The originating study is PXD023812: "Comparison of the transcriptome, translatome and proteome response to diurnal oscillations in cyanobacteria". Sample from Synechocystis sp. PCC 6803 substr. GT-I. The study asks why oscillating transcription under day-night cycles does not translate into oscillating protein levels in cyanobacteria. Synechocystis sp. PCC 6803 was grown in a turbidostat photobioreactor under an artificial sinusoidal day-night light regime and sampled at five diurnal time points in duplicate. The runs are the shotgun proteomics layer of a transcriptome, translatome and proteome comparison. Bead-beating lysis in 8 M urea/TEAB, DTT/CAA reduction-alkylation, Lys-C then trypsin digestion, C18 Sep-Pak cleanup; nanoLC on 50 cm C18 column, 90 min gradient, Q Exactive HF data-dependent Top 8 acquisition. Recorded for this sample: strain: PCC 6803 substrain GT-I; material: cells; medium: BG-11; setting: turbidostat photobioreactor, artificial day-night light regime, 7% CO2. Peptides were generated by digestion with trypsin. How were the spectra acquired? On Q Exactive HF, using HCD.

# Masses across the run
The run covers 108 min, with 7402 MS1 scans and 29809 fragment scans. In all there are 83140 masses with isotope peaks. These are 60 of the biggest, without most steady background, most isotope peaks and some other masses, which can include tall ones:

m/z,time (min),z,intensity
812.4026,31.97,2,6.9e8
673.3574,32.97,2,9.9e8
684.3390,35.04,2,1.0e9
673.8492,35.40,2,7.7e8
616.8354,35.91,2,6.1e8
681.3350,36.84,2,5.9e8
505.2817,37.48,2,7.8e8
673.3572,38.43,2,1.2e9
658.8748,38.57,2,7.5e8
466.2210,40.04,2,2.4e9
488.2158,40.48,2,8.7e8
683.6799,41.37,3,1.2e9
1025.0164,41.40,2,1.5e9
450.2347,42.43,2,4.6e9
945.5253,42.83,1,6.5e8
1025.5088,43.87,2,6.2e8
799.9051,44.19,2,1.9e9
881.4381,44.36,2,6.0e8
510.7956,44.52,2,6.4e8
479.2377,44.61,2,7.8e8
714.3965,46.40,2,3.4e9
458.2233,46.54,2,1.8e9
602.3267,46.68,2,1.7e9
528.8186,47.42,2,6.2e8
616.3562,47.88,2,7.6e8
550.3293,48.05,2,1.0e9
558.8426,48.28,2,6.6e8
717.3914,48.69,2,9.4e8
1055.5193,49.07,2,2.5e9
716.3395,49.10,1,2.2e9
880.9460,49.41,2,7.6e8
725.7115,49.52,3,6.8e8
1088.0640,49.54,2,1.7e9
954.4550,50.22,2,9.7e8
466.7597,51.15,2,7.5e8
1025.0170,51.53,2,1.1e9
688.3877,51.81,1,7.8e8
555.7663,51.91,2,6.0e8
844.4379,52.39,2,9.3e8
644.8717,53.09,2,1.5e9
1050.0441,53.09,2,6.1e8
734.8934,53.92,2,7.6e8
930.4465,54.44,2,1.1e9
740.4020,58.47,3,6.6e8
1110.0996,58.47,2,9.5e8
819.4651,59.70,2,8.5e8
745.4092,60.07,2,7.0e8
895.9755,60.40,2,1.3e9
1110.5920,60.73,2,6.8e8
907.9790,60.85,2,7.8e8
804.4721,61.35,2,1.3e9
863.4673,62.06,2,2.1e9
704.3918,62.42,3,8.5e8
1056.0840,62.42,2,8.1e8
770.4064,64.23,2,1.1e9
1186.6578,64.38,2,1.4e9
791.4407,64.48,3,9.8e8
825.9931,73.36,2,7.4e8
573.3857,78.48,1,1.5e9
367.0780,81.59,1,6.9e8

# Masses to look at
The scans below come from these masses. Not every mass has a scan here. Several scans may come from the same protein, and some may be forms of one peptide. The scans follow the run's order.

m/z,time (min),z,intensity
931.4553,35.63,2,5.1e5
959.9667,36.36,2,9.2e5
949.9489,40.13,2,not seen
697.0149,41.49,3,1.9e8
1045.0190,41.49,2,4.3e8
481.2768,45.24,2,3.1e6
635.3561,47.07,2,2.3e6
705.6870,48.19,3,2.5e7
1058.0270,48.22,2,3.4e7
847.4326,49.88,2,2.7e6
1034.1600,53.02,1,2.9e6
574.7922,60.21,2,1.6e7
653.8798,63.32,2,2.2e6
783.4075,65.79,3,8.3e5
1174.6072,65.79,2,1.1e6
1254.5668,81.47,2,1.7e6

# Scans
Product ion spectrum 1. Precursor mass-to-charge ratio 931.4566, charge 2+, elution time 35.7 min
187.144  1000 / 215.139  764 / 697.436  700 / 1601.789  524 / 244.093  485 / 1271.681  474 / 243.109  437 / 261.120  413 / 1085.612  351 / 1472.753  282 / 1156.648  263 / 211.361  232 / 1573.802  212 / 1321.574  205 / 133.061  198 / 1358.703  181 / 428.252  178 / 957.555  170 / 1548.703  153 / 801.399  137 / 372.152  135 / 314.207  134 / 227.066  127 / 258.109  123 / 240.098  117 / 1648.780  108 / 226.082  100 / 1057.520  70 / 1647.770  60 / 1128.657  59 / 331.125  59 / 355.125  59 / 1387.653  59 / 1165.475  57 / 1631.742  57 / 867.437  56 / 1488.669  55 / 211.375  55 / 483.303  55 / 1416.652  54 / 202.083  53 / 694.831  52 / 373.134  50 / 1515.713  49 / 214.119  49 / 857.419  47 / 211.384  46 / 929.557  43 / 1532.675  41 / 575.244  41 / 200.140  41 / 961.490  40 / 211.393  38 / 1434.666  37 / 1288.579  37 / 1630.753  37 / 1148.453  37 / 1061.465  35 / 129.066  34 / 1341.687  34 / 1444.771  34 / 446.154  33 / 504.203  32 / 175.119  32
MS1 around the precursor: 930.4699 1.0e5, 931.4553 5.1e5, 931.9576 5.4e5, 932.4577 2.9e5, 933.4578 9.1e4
Annotated peaks: 133.061 y1 +N, 261.120 y2 +Q, 504.203 y4 +NE, 1165.475 y10, 1321.574 y11 +R, 1434.666 y12 +I, 1548.703 y13 +N, 1647.770 y14 +V, 215.139 b2 +TI, 314.207 b3 +V, 428.252 b4 +N, 697.436 b6 +IR, 957.555 b8 +PY, 1085.612 b9 +Q, 1156.648 b10 +A, 1271.681 b11 +D, 1358.703 b12 +S, 1472.753 b13 +N, 1601.789 b14 +E, 801.399 b14(2+), 243.109 y2-H2O, 244.093 y2-NH3, 372.152 y3-H2O, 373.134 y3-NH3, 1148.453 y10-NH3, 1416.652 y12-H2O, 1630.753 y14-NH3, 1341.687 b12-NH3, 187.144 a2, 929.557 a8, 1128.657 a10, 1573.802 a14, 202.083 int. SN, 214.119 int. VN, 240.098 int. EQ-H2O, 258.109 int. EQ, 331.125 int. SNE, 446.154 int. DSNE, 483.303 int. VNIR, 575.244 int. PYQAD, 1648.780 y14+i
Leading candidate: TIVNIRPYQADSNEQN - 0.99
Protein: Phycobilisome 8.9 kDa linker polypeptide, phycocyanin-associated, rod (cpcD, P73202)

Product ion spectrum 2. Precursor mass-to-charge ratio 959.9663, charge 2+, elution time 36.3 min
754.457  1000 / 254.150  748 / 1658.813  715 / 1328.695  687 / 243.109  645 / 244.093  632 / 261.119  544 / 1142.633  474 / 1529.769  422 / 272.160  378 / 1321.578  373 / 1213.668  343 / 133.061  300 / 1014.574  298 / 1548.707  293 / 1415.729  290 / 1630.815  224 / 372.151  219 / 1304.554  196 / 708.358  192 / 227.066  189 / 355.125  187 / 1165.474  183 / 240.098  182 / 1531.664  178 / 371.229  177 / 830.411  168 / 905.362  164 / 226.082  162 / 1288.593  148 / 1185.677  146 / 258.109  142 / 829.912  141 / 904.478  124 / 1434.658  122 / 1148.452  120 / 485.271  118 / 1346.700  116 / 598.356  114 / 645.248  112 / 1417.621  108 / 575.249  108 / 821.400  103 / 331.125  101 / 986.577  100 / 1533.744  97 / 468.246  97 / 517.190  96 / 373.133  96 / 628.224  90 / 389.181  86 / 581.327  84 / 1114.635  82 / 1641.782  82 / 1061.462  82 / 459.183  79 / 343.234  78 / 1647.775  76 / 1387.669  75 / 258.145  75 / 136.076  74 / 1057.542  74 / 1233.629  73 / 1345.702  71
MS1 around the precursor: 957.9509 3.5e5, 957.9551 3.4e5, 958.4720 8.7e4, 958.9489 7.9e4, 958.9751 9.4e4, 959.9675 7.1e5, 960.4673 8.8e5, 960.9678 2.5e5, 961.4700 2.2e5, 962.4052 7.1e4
Against scan 1, this peptide measures about 57.02 Da heavier. The peaks in common include that scan's y1, y2, y10, y11, y12, y13 and y14. Shifted by that mass: that scan's b2 to 272.160 (b3 here), b3 to 371.229 (b4 here), b4 to 485.271 (b5 here), b6 to 754.457 (b7 here), b8 to 1014.574 (b9 here).
Annotated peaks: 133.061 y1 +N, 261.119 y2 +Q, 905.362 y8, 1165.474 y10 +PY, 1321.578 y11 +R, 1434.658 y12 +I, 1548.707 y13 +N, 1647.775 y14 +V, 272.160 b3 +GTI, 371.229 b4 +V, 485.271 b5 +N, 598.356 b6 +I, 754.457 b7 +R, 1014.574 b9 +PY, 1142.633 b10 +Q, 1213.668 b11 +A, 1328.695 b12 +D, 1415.729 b13 +S, 1529.769 b14 +N, 1658.813 b15 +E, 829.912 b15(2+), 243.109 y2-H2O, 244.093 y2-NH3, 372.151 y3-H2O, 373.133 y3-NH3, 1148.452 y10-NH3, 1304.554 y11-NH3, 1531.664 y13-NH3, 254.150 b3-H2O, 468.246 b5-NH3, 581.327 b6-NH3, 1641.782 b15-NH3, 821.400 b15-NH3(2+), 343.234 a4, 986.577 a9, 1114.635 a10, 1185.677 a11, 1630.815 a15, 240.098 int. EQ-H2O, 258.109 int. EQ, 331.125 int. SNE, 389.181 int. PYQ, 459.183 int. SNEQ, 575.249 int. PYQAD, 136.076 immonium Y, 830.411 b15(2+)+i
Leading candidate: GTIVNIRPYQADSNEQN - 0.99
Protein: Phycobilisome 8.9 kDa linker polypeptide, phycocyanin-associated, rod (cpcD, P73202)

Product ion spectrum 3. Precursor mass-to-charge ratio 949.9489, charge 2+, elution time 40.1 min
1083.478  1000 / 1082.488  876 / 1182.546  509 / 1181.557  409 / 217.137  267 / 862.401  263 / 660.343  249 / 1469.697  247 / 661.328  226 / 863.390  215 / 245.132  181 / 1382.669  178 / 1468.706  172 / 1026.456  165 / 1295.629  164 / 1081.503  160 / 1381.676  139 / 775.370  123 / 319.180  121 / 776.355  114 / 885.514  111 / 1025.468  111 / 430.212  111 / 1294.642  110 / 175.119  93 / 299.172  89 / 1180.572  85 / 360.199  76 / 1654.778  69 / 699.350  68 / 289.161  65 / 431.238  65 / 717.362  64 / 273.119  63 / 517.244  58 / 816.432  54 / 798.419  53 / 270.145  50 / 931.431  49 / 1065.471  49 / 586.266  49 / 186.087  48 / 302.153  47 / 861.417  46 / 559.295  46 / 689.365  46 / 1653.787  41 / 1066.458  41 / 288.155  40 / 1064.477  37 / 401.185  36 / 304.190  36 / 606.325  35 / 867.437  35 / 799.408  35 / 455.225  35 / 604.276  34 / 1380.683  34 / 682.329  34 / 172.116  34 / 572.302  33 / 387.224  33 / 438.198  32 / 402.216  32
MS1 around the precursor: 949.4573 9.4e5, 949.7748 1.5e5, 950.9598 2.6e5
Annotated peaks: 175.119 y1 +R, 289.161 y2 +N, 360.199 y3 +A, 431.238 y4 +A, 559.295 y5 +Q, 660.343 y6 +T, 775.370 y7 +N(+0.98), 862.401 y8 +S, 1025.468 y9 +Y, 1082.488 y10 +G, 1181.557 y11 +V, 1294.642 y12 +L, 1381.676 y13 +S, 1468.706 y14 +S, 1653.787 y16 +GQ, 245.132 b2 +ML, 302.153 b3 +G, 430.212 b4 +Q, 517.244 b5 +S, 604.276 b6 +S, 717.362 b7 +L, 816.432 b8 +V, 1064.477 y10-H2O, 1065.471 y10-NH3, 682.329 y13-H2O(2+), 586.266 b6-H2O, 699.350 b7-H2O, 798.419 b8-H2O, 799.408 b8-NH3, 217.137 a2, 402.216 a4, 689.365 a7, 186.087 int. GQ, 270.145 int. SSL-H2O, 273.119 int. GQS, 288.155 int. SSL, 299.172 int. LGQ, 387.224 int. SSLV, 1382.669 y13+i, 1469.697 y14+i, 1654.778 y16+i
Leading candidate: MLGQSSLVGYSN(+0.98)TQAANR as its M+1 isotope - 0.60 or MLGQSSLVGYSN(+0.98)TQ(+0.98)AANR - 0.25
The extra dalton could be deamidation or an isotope peak.
Protein: Phycobilisome 8.9 kDa linker polypeptide, phycocyanin-associated, rod (cpcD, P73202)

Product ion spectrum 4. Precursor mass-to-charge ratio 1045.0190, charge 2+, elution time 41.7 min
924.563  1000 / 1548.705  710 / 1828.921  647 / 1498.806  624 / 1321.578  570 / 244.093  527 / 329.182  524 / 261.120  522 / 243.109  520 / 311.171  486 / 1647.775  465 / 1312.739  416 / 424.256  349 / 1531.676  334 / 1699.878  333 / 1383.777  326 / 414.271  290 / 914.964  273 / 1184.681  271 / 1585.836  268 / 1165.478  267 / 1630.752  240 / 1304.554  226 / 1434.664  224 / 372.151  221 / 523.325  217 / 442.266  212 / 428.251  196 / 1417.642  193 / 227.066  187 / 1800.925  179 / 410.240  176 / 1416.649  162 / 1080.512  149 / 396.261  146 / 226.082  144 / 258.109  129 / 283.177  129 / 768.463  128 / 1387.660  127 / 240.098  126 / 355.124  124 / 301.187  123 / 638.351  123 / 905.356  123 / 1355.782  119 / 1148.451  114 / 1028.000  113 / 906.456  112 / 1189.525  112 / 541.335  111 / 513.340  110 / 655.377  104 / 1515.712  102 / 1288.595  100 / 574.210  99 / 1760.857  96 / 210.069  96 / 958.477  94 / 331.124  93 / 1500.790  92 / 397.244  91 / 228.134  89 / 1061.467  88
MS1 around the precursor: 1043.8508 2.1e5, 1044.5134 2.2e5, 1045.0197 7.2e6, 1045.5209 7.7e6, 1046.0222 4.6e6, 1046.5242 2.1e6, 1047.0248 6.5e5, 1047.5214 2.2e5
Compared with scan 2, this peptide measures about 170.11 Da heavier. Shared peaks include that scan's y2, y8, y10, y11, y12, y13 and y14. Moved by the same mass: that scan's b3 to 442.266 (b5 here), b4 to 541.335 (b6 here), b5 to 655.377 (b7 here), b6 to 768.463 (b8 here), b7 to 924.563 (b9 here).
Annotated peaks: 261.120 y2 +QN, 905.356 y8, 1165.478 y10 +PY, 1321.578 y11 +R, 1434.664 y12 +I, 1548.705 y13 +N, 1647.775 y14 +V, 1760.857 y15 +I, 228.134 b3 +LGG, 329.182 b4 +T, 442.266 b5 +I, 541.335 b6 +V, 655.377 b7 +N, 768.463 b8 +I, 924.563 b9 +R, 1184.681 b11 +PY, 1312.739 b12 +Q, 1383.777 b13 +A, 1498.806 b14 +D, 1585.836 b15 +S, 1699.878 b16 +N, 1828.921 b17 +E, 914.964 b17(2+), 243.109 y2-H2O, 244.093 y2-NH3, 372.151 y3-H2O, 574.210 y5-NH3, 1148.451 y10-NH3, 1304.554 y11-NH3, 1416.649 y12-H2O, 1417.642 y12-NH3, 1531.676 y13-NH3, 1630.752 y14-NH3, 311.171 b4-H2O, 424.256 b5-H2O, 523.325 b6-H2O, 638.351 b7-NH3, 906.456 b17-NH3(2+), 301.187 a4, 414.271 a5, 513.340 a6, 1355.782 a13, 1800.925 a17, 240.098 int. EQ-H2O, 258.109 int. EQ, 331.124 int. SNE, 428.251 int. TIVN
Leading candidate: LGGTIVNIRPYQADSNEQN - 0.99
Protein: Phycobilisome 8.9 kDa linker polypeptide, phycocyanin-associated, rod (cpcD, P73202)

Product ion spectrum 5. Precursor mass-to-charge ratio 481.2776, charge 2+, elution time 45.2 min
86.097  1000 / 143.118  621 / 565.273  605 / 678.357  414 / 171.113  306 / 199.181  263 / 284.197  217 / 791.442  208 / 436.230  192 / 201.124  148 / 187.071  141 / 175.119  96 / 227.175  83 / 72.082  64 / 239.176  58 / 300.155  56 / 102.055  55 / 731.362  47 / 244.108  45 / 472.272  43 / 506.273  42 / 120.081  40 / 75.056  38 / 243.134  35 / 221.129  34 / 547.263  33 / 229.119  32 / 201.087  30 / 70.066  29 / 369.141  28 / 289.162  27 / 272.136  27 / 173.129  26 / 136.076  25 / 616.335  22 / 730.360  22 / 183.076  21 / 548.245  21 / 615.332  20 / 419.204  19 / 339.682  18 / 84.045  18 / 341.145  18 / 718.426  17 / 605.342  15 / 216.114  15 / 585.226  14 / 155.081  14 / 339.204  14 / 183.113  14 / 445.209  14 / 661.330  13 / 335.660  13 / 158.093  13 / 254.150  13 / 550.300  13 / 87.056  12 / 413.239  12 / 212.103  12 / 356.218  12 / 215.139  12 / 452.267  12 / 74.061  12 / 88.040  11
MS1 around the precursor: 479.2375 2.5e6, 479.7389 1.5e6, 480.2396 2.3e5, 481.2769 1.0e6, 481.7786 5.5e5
Annotated peaks: 175.119 y1 +R, 289.162 y2 +N, 436.230 y3 +F, 565.273 y4 +E, 678.357 y5 +I, 339.682 y5(2+), 791.442 y6 +L, 171.113 b2 +GI, 284.197 b3 +L, 158.093 y1-NH3, 272.136 y2-NH3, 419.204 y3-NH3, 547.263 y4-H2O, 548.245 y4-NH3, 661.330 y5-NH3, 143.118 a2, 472.272 prec-H2O(2+), 199.181 int. IL-CO, 215.139 int. IE-CO, 227.175 int. IL, 243.134 int. IE, 356.218 int. LIE, 84.045 immonium E-H2O, 86.097 immonium L/I, 87.056 immonium N, 102.055 immonium E, 120.081 immonium F
Leading candidate: GILIEFNR - 0.99
Protein: Photosystem I reaction center subunit IX (psaJ, Q55329)

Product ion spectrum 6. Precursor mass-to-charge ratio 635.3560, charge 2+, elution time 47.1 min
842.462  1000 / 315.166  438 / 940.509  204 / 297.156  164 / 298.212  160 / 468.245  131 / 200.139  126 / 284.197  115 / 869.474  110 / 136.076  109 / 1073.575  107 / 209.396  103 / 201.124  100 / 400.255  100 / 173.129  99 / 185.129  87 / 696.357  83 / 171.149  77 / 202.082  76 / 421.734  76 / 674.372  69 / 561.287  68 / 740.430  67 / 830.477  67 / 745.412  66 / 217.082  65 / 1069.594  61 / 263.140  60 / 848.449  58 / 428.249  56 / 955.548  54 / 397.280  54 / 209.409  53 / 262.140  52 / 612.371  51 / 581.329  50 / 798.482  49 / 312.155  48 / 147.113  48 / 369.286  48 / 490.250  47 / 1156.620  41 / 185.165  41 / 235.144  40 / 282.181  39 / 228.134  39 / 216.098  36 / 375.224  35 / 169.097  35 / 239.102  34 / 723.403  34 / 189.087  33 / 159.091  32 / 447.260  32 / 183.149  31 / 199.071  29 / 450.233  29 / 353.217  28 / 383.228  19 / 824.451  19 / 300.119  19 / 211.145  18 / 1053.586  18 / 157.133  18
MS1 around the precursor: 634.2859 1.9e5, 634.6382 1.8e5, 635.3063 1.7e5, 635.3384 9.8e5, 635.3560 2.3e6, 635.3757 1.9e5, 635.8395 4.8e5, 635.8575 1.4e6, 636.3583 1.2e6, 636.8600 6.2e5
Annotated peaks: 147.113 y1 +K, 262.140 y2 +D, 375.224 y3 +I, 490.250 y4 +D, 561.287 y5 +A, 674.372 y6 +L, 745.412 y7 +A, 842.462 y8 +P, 421.734 y8(2+), 955.548 y9 +L, 1069.594 y10 +N, 1156.620 y11 +S, 201.124 b2 +LS, 315.166 b3 +N, 428.249 b4 +L, 824.451 y8-H2O, 297.156 b3-H2O, 173.129 a2, 400.255 a4, 157.133 int. AL-CO, 169.097 int. PA, 183.149 int. LP-CO, 185.129 int. AL, 200.139 int. NL-CO, 202.082 int. SN, 211.145 int. LP, 228.134 int. NL, 282.181 int. LPA, 353.217 int. PALA, 468.245 int. PALAD, 581.329 int. PALADI
Leading candidate: LSNLPALADIDK - 0.99
Protein: UDP-N-acetylglucosamine 1-carboxyvinyltransferase (murA, Q55673)

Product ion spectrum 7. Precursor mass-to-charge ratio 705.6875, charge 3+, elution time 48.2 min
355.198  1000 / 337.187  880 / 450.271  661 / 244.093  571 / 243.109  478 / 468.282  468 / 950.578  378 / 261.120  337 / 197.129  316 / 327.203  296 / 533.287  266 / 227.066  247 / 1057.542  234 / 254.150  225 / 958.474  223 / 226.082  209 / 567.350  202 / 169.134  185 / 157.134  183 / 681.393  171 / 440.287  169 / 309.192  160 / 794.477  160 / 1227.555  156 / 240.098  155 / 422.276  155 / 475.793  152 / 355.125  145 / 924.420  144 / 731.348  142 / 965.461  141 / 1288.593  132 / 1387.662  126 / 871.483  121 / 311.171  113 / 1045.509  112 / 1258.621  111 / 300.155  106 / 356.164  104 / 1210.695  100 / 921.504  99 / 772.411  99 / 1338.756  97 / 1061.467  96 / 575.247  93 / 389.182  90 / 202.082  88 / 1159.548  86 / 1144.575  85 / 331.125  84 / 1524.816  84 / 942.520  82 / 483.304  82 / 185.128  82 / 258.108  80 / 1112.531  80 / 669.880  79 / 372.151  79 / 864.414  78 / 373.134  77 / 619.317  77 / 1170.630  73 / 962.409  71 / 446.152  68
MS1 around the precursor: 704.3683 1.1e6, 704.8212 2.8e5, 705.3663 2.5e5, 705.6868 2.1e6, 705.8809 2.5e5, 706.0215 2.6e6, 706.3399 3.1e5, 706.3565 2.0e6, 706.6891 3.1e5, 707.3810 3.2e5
Against scan 4, the neutral mass is about 26.02 Da heavier. The peaks in common include that scan's y2. Shifted by that mass: that scan's b3 to 254.150, b4 to 355.198, b5 to 468.282, b6 to 567.350, b7 to 681.393.
Annotated peaks: 261.120 y2 +QN, 197.129 b2 +(+26.02)-LG, 254.150 b3 +G, 355.198 b4 +T, 468.282 b5 +I, 567.350 b6 +V, 681.393 b7 +N, 794.477 b8 +I, 950.578 b9 +R, 475.793 b9(2+), 1210.695 b11 +PY, 1338.756 b12 +Q, 669.880 b12(2+), 1524.816 b14 +AD, 243.109 y2-H2O, 244.093 y2-NH3, 372.151 y3-H2O, 373.134 y3-NH3, 337.187 b4-H2O, 450.271 b5-H2O, 169.134 a2, 327.203 a4, 440.287 a5, 202.082 int. SN, 240.098 int. EQ-H2O, 258.108 int. EQ, 331.125 int. SNE, 389.182 int. PYQ, 446.152 int. DSNE, 483.304 int. VNIR, 575.247 int. PYQAD
Leading candidate: (+26.02)-LGGTIVNIRPYQADSNEQN - 0.90
Protein: Phycobilisome 8.9 kDa linker polypeptide, phycocyanin-associated, rod (cpcD, P73202)

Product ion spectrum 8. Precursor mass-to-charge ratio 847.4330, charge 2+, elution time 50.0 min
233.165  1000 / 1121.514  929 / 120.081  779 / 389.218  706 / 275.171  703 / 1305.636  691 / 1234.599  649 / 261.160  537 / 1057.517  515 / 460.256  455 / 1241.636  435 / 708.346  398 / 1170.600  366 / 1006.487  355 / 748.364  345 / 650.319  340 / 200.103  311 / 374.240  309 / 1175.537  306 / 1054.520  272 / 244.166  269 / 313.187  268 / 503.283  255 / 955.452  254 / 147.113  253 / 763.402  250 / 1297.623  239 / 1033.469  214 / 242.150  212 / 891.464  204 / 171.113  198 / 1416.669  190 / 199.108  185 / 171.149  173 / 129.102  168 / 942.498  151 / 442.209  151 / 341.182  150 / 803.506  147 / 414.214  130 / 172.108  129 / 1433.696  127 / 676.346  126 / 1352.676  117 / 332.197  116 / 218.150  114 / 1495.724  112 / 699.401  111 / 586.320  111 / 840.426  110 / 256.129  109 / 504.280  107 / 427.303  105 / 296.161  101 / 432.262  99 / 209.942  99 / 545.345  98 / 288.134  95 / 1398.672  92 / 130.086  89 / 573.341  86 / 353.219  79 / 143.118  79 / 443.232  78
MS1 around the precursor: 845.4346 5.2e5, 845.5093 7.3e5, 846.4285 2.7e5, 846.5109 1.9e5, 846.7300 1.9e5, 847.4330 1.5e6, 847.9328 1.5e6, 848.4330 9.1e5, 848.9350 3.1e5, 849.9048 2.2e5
Annotated peaks: 147.113 y1 +K, 218.150 y2 +A, 275.171 y3 +G, 374.240 y4 +V, 503.283 y5 +E, 650.319 y6 +M(+15.99), 763.402 y7 +L, 891.464 y8 +Q, 1006.487 y9 +D, 1121.514 y10 +D, 1234.599 y11 +L, 1305.636 y12 +A, 1433.696 y13 +Q, 261.160 b2 +FL, 389.218 b3 +Q, 460.256 b4 +A, 573.341 b5 +L, 129.102 y1-H2O, 130.086 y1-NH3, 586.320 y6-CH4SO, 699.401 y7-CH4SO, 1057.517 y10-CH4SO, 1170.600 y11-CH4SO, 1241.636 y12-CH4SO, 1416.669 y13-NH3, 708.346 y13-H2O(2+), 443.232 b4-NH3, 233.165 a2, 432.262 a4, 545.345 a5, 172.108 int. QA-CO, 200.103 int. QA, 242.150 int. LQ, 313.187 int. LQA, 120.081 immonium F
Leading candidate: FLQALDDQLM(+15.99)EVGAK - 0.90
Protein: Slr1338 protein (slr1338, P74074)

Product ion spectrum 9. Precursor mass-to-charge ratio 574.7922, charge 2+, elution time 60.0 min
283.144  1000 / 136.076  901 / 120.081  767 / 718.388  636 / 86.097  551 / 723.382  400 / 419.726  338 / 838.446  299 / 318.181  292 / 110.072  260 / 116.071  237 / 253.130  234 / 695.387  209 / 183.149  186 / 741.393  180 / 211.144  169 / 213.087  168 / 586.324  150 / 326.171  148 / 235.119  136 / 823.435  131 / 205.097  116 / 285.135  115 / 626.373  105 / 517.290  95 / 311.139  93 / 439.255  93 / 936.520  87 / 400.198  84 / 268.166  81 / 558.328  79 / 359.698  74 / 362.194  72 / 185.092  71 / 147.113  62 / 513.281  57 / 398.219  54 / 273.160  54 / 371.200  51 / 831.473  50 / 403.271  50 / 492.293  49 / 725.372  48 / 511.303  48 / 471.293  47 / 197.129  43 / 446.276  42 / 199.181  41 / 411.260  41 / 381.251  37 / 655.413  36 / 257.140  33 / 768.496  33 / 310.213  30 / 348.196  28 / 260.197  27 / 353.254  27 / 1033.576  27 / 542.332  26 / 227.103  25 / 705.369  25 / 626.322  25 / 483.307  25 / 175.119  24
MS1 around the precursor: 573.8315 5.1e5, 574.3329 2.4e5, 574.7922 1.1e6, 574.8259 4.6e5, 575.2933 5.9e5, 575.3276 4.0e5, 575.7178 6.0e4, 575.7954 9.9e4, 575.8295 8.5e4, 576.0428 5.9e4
Annotated peaks: 116.071 y1 +P, 253.130 y2 +H, 400.198 y3 +F, 513.281 y4 +L, 741.393 y6 +DL, 371.200 y6(2+), 838.446 y7 +P, 419.726 y7(2+), 311.139 b2 +FY, 235.119 y2-H2O, 723.382 y6-H2O, 362.194 y6-H2O(2+), 283.144 a2, 185.092 int. PD-CO, 213.087 int. PD, 257.140 int. FH-CO, 285.135 int. FH, 326.171 int. PDL, 398.219 int. LFH, 439.255 int. PDLL, 511.303 int. LLFH, 586.324 int. PDLLF, 86.097 immonium L/I, 110.072 immonium H, 120.081 immonium F, 136.076 immonium Y
Leading candidate: FYPDLLFHP - 0.99
Protein: Photosystem I reaction center subunit IX (psaJ, Q55329)
Likely co-fragmented peptide: LPLVYDWLK [z=2] - 147.113 y1, 211.144 b2, 260.197 y2, 446.276 y3, 823.435 y6, 936.520 y7, 1033.576 y8

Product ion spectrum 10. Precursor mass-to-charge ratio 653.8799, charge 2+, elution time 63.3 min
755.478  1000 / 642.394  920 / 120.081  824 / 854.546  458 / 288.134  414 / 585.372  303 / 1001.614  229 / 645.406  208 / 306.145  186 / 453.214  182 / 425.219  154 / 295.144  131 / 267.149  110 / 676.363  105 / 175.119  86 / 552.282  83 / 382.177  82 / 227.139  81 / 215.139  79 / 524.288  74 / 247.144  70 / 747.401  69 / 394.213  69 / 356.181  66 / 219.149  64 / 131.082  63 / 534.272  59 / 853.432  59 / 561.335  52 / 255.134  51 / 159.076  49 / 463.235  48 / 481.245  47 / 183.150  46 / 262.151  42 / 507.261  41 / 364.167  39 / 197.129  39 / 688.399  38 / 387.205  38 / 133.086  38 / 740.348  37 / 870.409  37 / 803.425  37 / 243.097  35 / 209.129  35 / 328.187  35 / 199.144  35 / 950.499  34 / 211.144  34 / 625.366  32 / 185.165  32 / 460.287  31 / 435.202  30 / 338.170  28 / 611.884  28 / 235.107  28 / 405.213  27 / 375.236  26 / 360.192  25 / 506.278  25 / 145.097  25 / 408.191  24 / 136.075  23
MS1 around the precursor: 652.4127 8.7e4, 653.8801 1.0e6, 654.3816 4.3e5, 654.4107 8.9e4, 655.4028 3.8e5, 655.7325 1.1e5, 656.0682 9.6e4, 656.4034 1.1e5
Annotated peaks: 175.119 y1 +R, 262.151 y2 +S, 375.236 y3 +L, 585.372 y5 +PL, 642.394 y6 +G, 755.478 y7 +I, 854.546 y8 +V, 1001.614 y9 +F, 159.076 b2 +AS, 306.145 b3 +F, 453.214 b4 +F, 552.282 b5 +V, 625.366 y6-NH3, 288.134 b3-H2O, 435.202 b4-H2O, 534.272 b5-H2O, 131.082 a2, 425.219 a4, 524.288 a5, 183.150 int. PL-CO, 211.144 int. PL, 219.149 int. FV-CO, 235.107 int. SF, 247.144 int. FV, 267.149 int. FF-CO, 295.144 int. FF, 364.167 int. SFF-H2O, 382.177 int. SFF, 394.213 int. FFV, 481.245 int. SFFV, 120.081 immonium F
Leading candidate: ASFFVIGPLLSR - 0.99
Protein: UDP-N-acetylglucosamine 1-carboxyvinyltransferase (murA, Q55673)

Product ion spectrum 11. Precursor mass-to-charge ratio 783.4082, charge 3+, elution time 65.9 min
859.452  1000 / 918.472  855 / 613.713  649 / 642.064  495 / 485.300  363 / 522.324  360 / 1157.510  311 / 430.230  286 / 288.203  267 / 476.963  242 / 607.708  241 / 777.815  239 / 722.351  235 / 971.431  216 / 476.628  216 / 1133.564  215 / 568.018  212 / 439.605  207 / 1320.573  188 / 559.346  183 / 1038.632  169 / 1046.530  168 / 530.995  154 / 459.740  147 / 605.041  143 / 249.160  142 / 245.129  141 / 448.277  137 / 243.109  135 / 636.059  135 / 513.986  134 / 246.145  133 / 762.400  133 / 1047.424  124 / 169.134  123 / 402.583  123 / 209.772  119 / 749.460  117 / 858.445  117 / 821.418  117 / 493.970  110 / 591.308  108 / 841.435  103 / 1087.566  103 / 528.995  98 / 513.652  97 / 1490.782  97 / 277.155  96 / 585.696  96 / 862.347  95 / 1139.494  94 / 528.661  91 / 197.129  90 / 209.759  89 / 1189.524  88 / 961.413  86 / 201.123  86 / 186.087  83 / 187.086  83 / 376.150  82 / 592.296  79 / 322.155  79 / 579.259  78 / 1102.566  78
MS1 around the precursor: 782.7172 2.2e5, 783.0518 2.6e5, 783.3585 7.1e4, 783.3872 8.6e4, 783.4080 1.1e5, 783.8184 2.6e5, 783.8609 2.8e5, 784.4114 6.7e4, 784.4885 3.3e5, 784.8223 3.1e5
Annotated peaks: 288.203 y2 +LR, 591.308 y5 +STD, 722.351 y6 +M, 821.418 y7 +V, 918.472 y8 +P, 459.740 y8(2+), 1046.530 y10 +GA, 1133.564 y11 +S, 243.109 b3 +GNA, 858.445 b9, 1102.566 b11 +PF
Leading candidate: GNAAFIQGVPFLSGAPVMSTDLR - 0.90
Protein: UDP-N-acetylglucosamine 1-carboxyvinyltransferase (murA, Q55673)

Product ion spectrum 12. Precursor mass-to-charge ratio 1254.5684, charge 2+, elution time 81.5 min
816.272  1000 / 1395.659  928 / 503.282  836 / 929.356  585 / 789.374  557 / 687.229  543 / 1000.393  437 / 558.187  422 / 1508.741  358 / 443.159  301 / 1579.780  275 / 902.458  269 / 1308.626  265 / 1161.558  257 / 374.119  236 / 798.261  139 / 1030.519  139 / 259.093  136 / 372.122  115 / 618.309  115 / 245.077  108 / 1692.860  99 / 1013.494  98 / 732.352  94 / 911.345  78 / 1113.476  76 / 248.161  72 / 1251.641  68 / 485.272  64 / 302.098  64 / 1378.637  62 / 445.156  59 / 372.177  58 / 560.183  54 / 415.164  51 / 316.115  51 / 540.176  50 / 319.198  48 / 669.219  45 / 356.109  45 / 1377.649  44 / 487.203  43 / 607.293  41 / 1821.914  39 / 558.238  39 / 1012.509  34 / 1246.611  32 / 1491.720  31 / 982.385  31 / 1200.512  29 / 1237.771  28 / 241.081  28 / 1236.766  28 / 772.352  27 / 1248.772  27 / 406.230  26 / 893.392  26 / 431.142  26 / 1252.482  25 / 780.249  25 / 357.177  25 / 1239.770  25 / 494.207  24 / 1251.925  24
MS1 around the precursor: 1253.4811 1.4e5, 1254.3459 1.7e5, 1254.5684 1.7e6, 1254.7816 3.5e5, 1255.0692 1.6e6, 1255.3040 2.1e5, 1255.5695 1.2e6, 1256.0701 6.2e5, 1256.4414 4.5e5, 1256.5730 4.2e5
Annotated peaks: 248.161 y2 +TK, 319.198 y3 +A, 406.230 y4 +S, 503.282 y5 +P, 618.309 y6 +D, 732.352 y7 +N, 789.374 y8 +G, 902.458 y9 +I, 1030.519 y10 +Q, 1161.558 y11 +M, 1308.626 y12 +F, 1395.659 y13 +S, 1508.741 y14 +I, 1579.780 y15 +A, 1692.860 y16 +L, 1821.914 y17 +E, 372.122 b3 +C(+39.99)LD, 443.159 b4 +A, 558.187 b5 +D, 687.229 b6 +E, 816.272 b7 +E, 929.356 b8 +L, 1000.393 b9 +A, 1113.476 b10 +I, 1200.512 b11 +S, 485.272 y5-H2O, 772.352 y8-NH3, 1012.509 y10-H2O, 1013.494 y10-NH3, 1377.649 y13-H2O, 1378.637 y13-NH3, 1491.720 y14-NH3, 540.176 b5-H2O, 669.219 b6-H2O, 798.261 b7-H2O, 911.345 b8-H2O, 982.385 b9-H2O, 415.164 a4, 241.081 int. EE-H2O, 245.077 int. DE, 259.093 int. EE, 302.098 int. DAD, 316.115 int. ADE, 356.109 int. DEE-H2O, 357.177 int. PSAT, 372.177 int. EEL, 374.119 int. DEE, 431.142 int. DADE, 445.156 int. ADEE, 487.203 int. DEEL, 494.207 int. SFMQ
Leading candidate: C(+39.99)LDADEELAISFMQIGNDPSATK - 0.70
Protein: Slr1338 protein (slr1338, P74074), if the peptide is right

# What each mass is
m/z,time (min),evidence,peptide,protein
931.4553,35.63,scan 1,TIVNIRPYQADSNEQN,cpcD
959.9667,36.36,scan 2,GTIVNIRPYQADSNEQN,cpcD
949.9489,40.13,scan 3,MLGQSSLVGYSN(+0.98)TQAANR as its M+1 isotope (uncertain),cpcD
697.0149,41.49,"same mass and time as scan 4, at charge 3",LGGTIVNIRPYQADSNEQN,cpcD
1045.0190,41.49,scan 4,LGGTIVNIRPYQADSNEQN,cpcD
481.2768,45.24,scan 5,GILIEFNR,psaJ
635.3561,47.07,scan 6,LSNLPALADIDK,murA
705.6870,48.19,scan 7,(+26.02)-LGGTIVNIRPYQADSNEQN,cpcD
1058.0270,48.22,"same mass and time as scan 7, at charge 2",(+26.02)-LGGTIVNIRPYQADSNEQN,cpcD
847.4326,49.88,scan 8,FLQALDDQLM(+15.99)EVGAK,Slr1338 protein (P74074)
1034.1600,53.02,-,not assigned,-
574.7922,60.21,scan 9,FYPDLLFHP,psaJ
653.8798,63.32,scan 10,ASFFVIGPLLSR,murA
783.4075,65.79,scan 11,GNAAFIQGVPFLSGAPVMSTDLR,murA
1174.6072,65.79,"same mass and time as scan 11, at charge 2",GNAAFIQGVPFLSGAPVMSTDLR,murA
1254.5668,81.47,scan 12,C(+39.99)LDADEELAISFMQIGNDPSATK (uncertain),"Slr1338 protein (P74074), if the peptide is right"

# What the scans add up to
- Scans 1, 2, 3, 4 and 7: 4 peptides of Phycobilisome 8.9 kDa linker polypeptide, phycocyanin-associated, rod (cpcD, P73202). These scans cover residues 1-18 and 65-83 of its 83 residues.
- Scans 5 and 9: 2 peptides of Photosystem I reaction center subunit IX (psaJ, Q55329). These scans cover residues 24-40 of its 40 residues.
- Scans 6, 10 and 11: 3 peptides of UDP-N-acetylglucosamine 1-carboxyvinyltransferase (murA, Q55673). These scans cover residues 54-65, 106-117 and 365-387 of its 438 residues.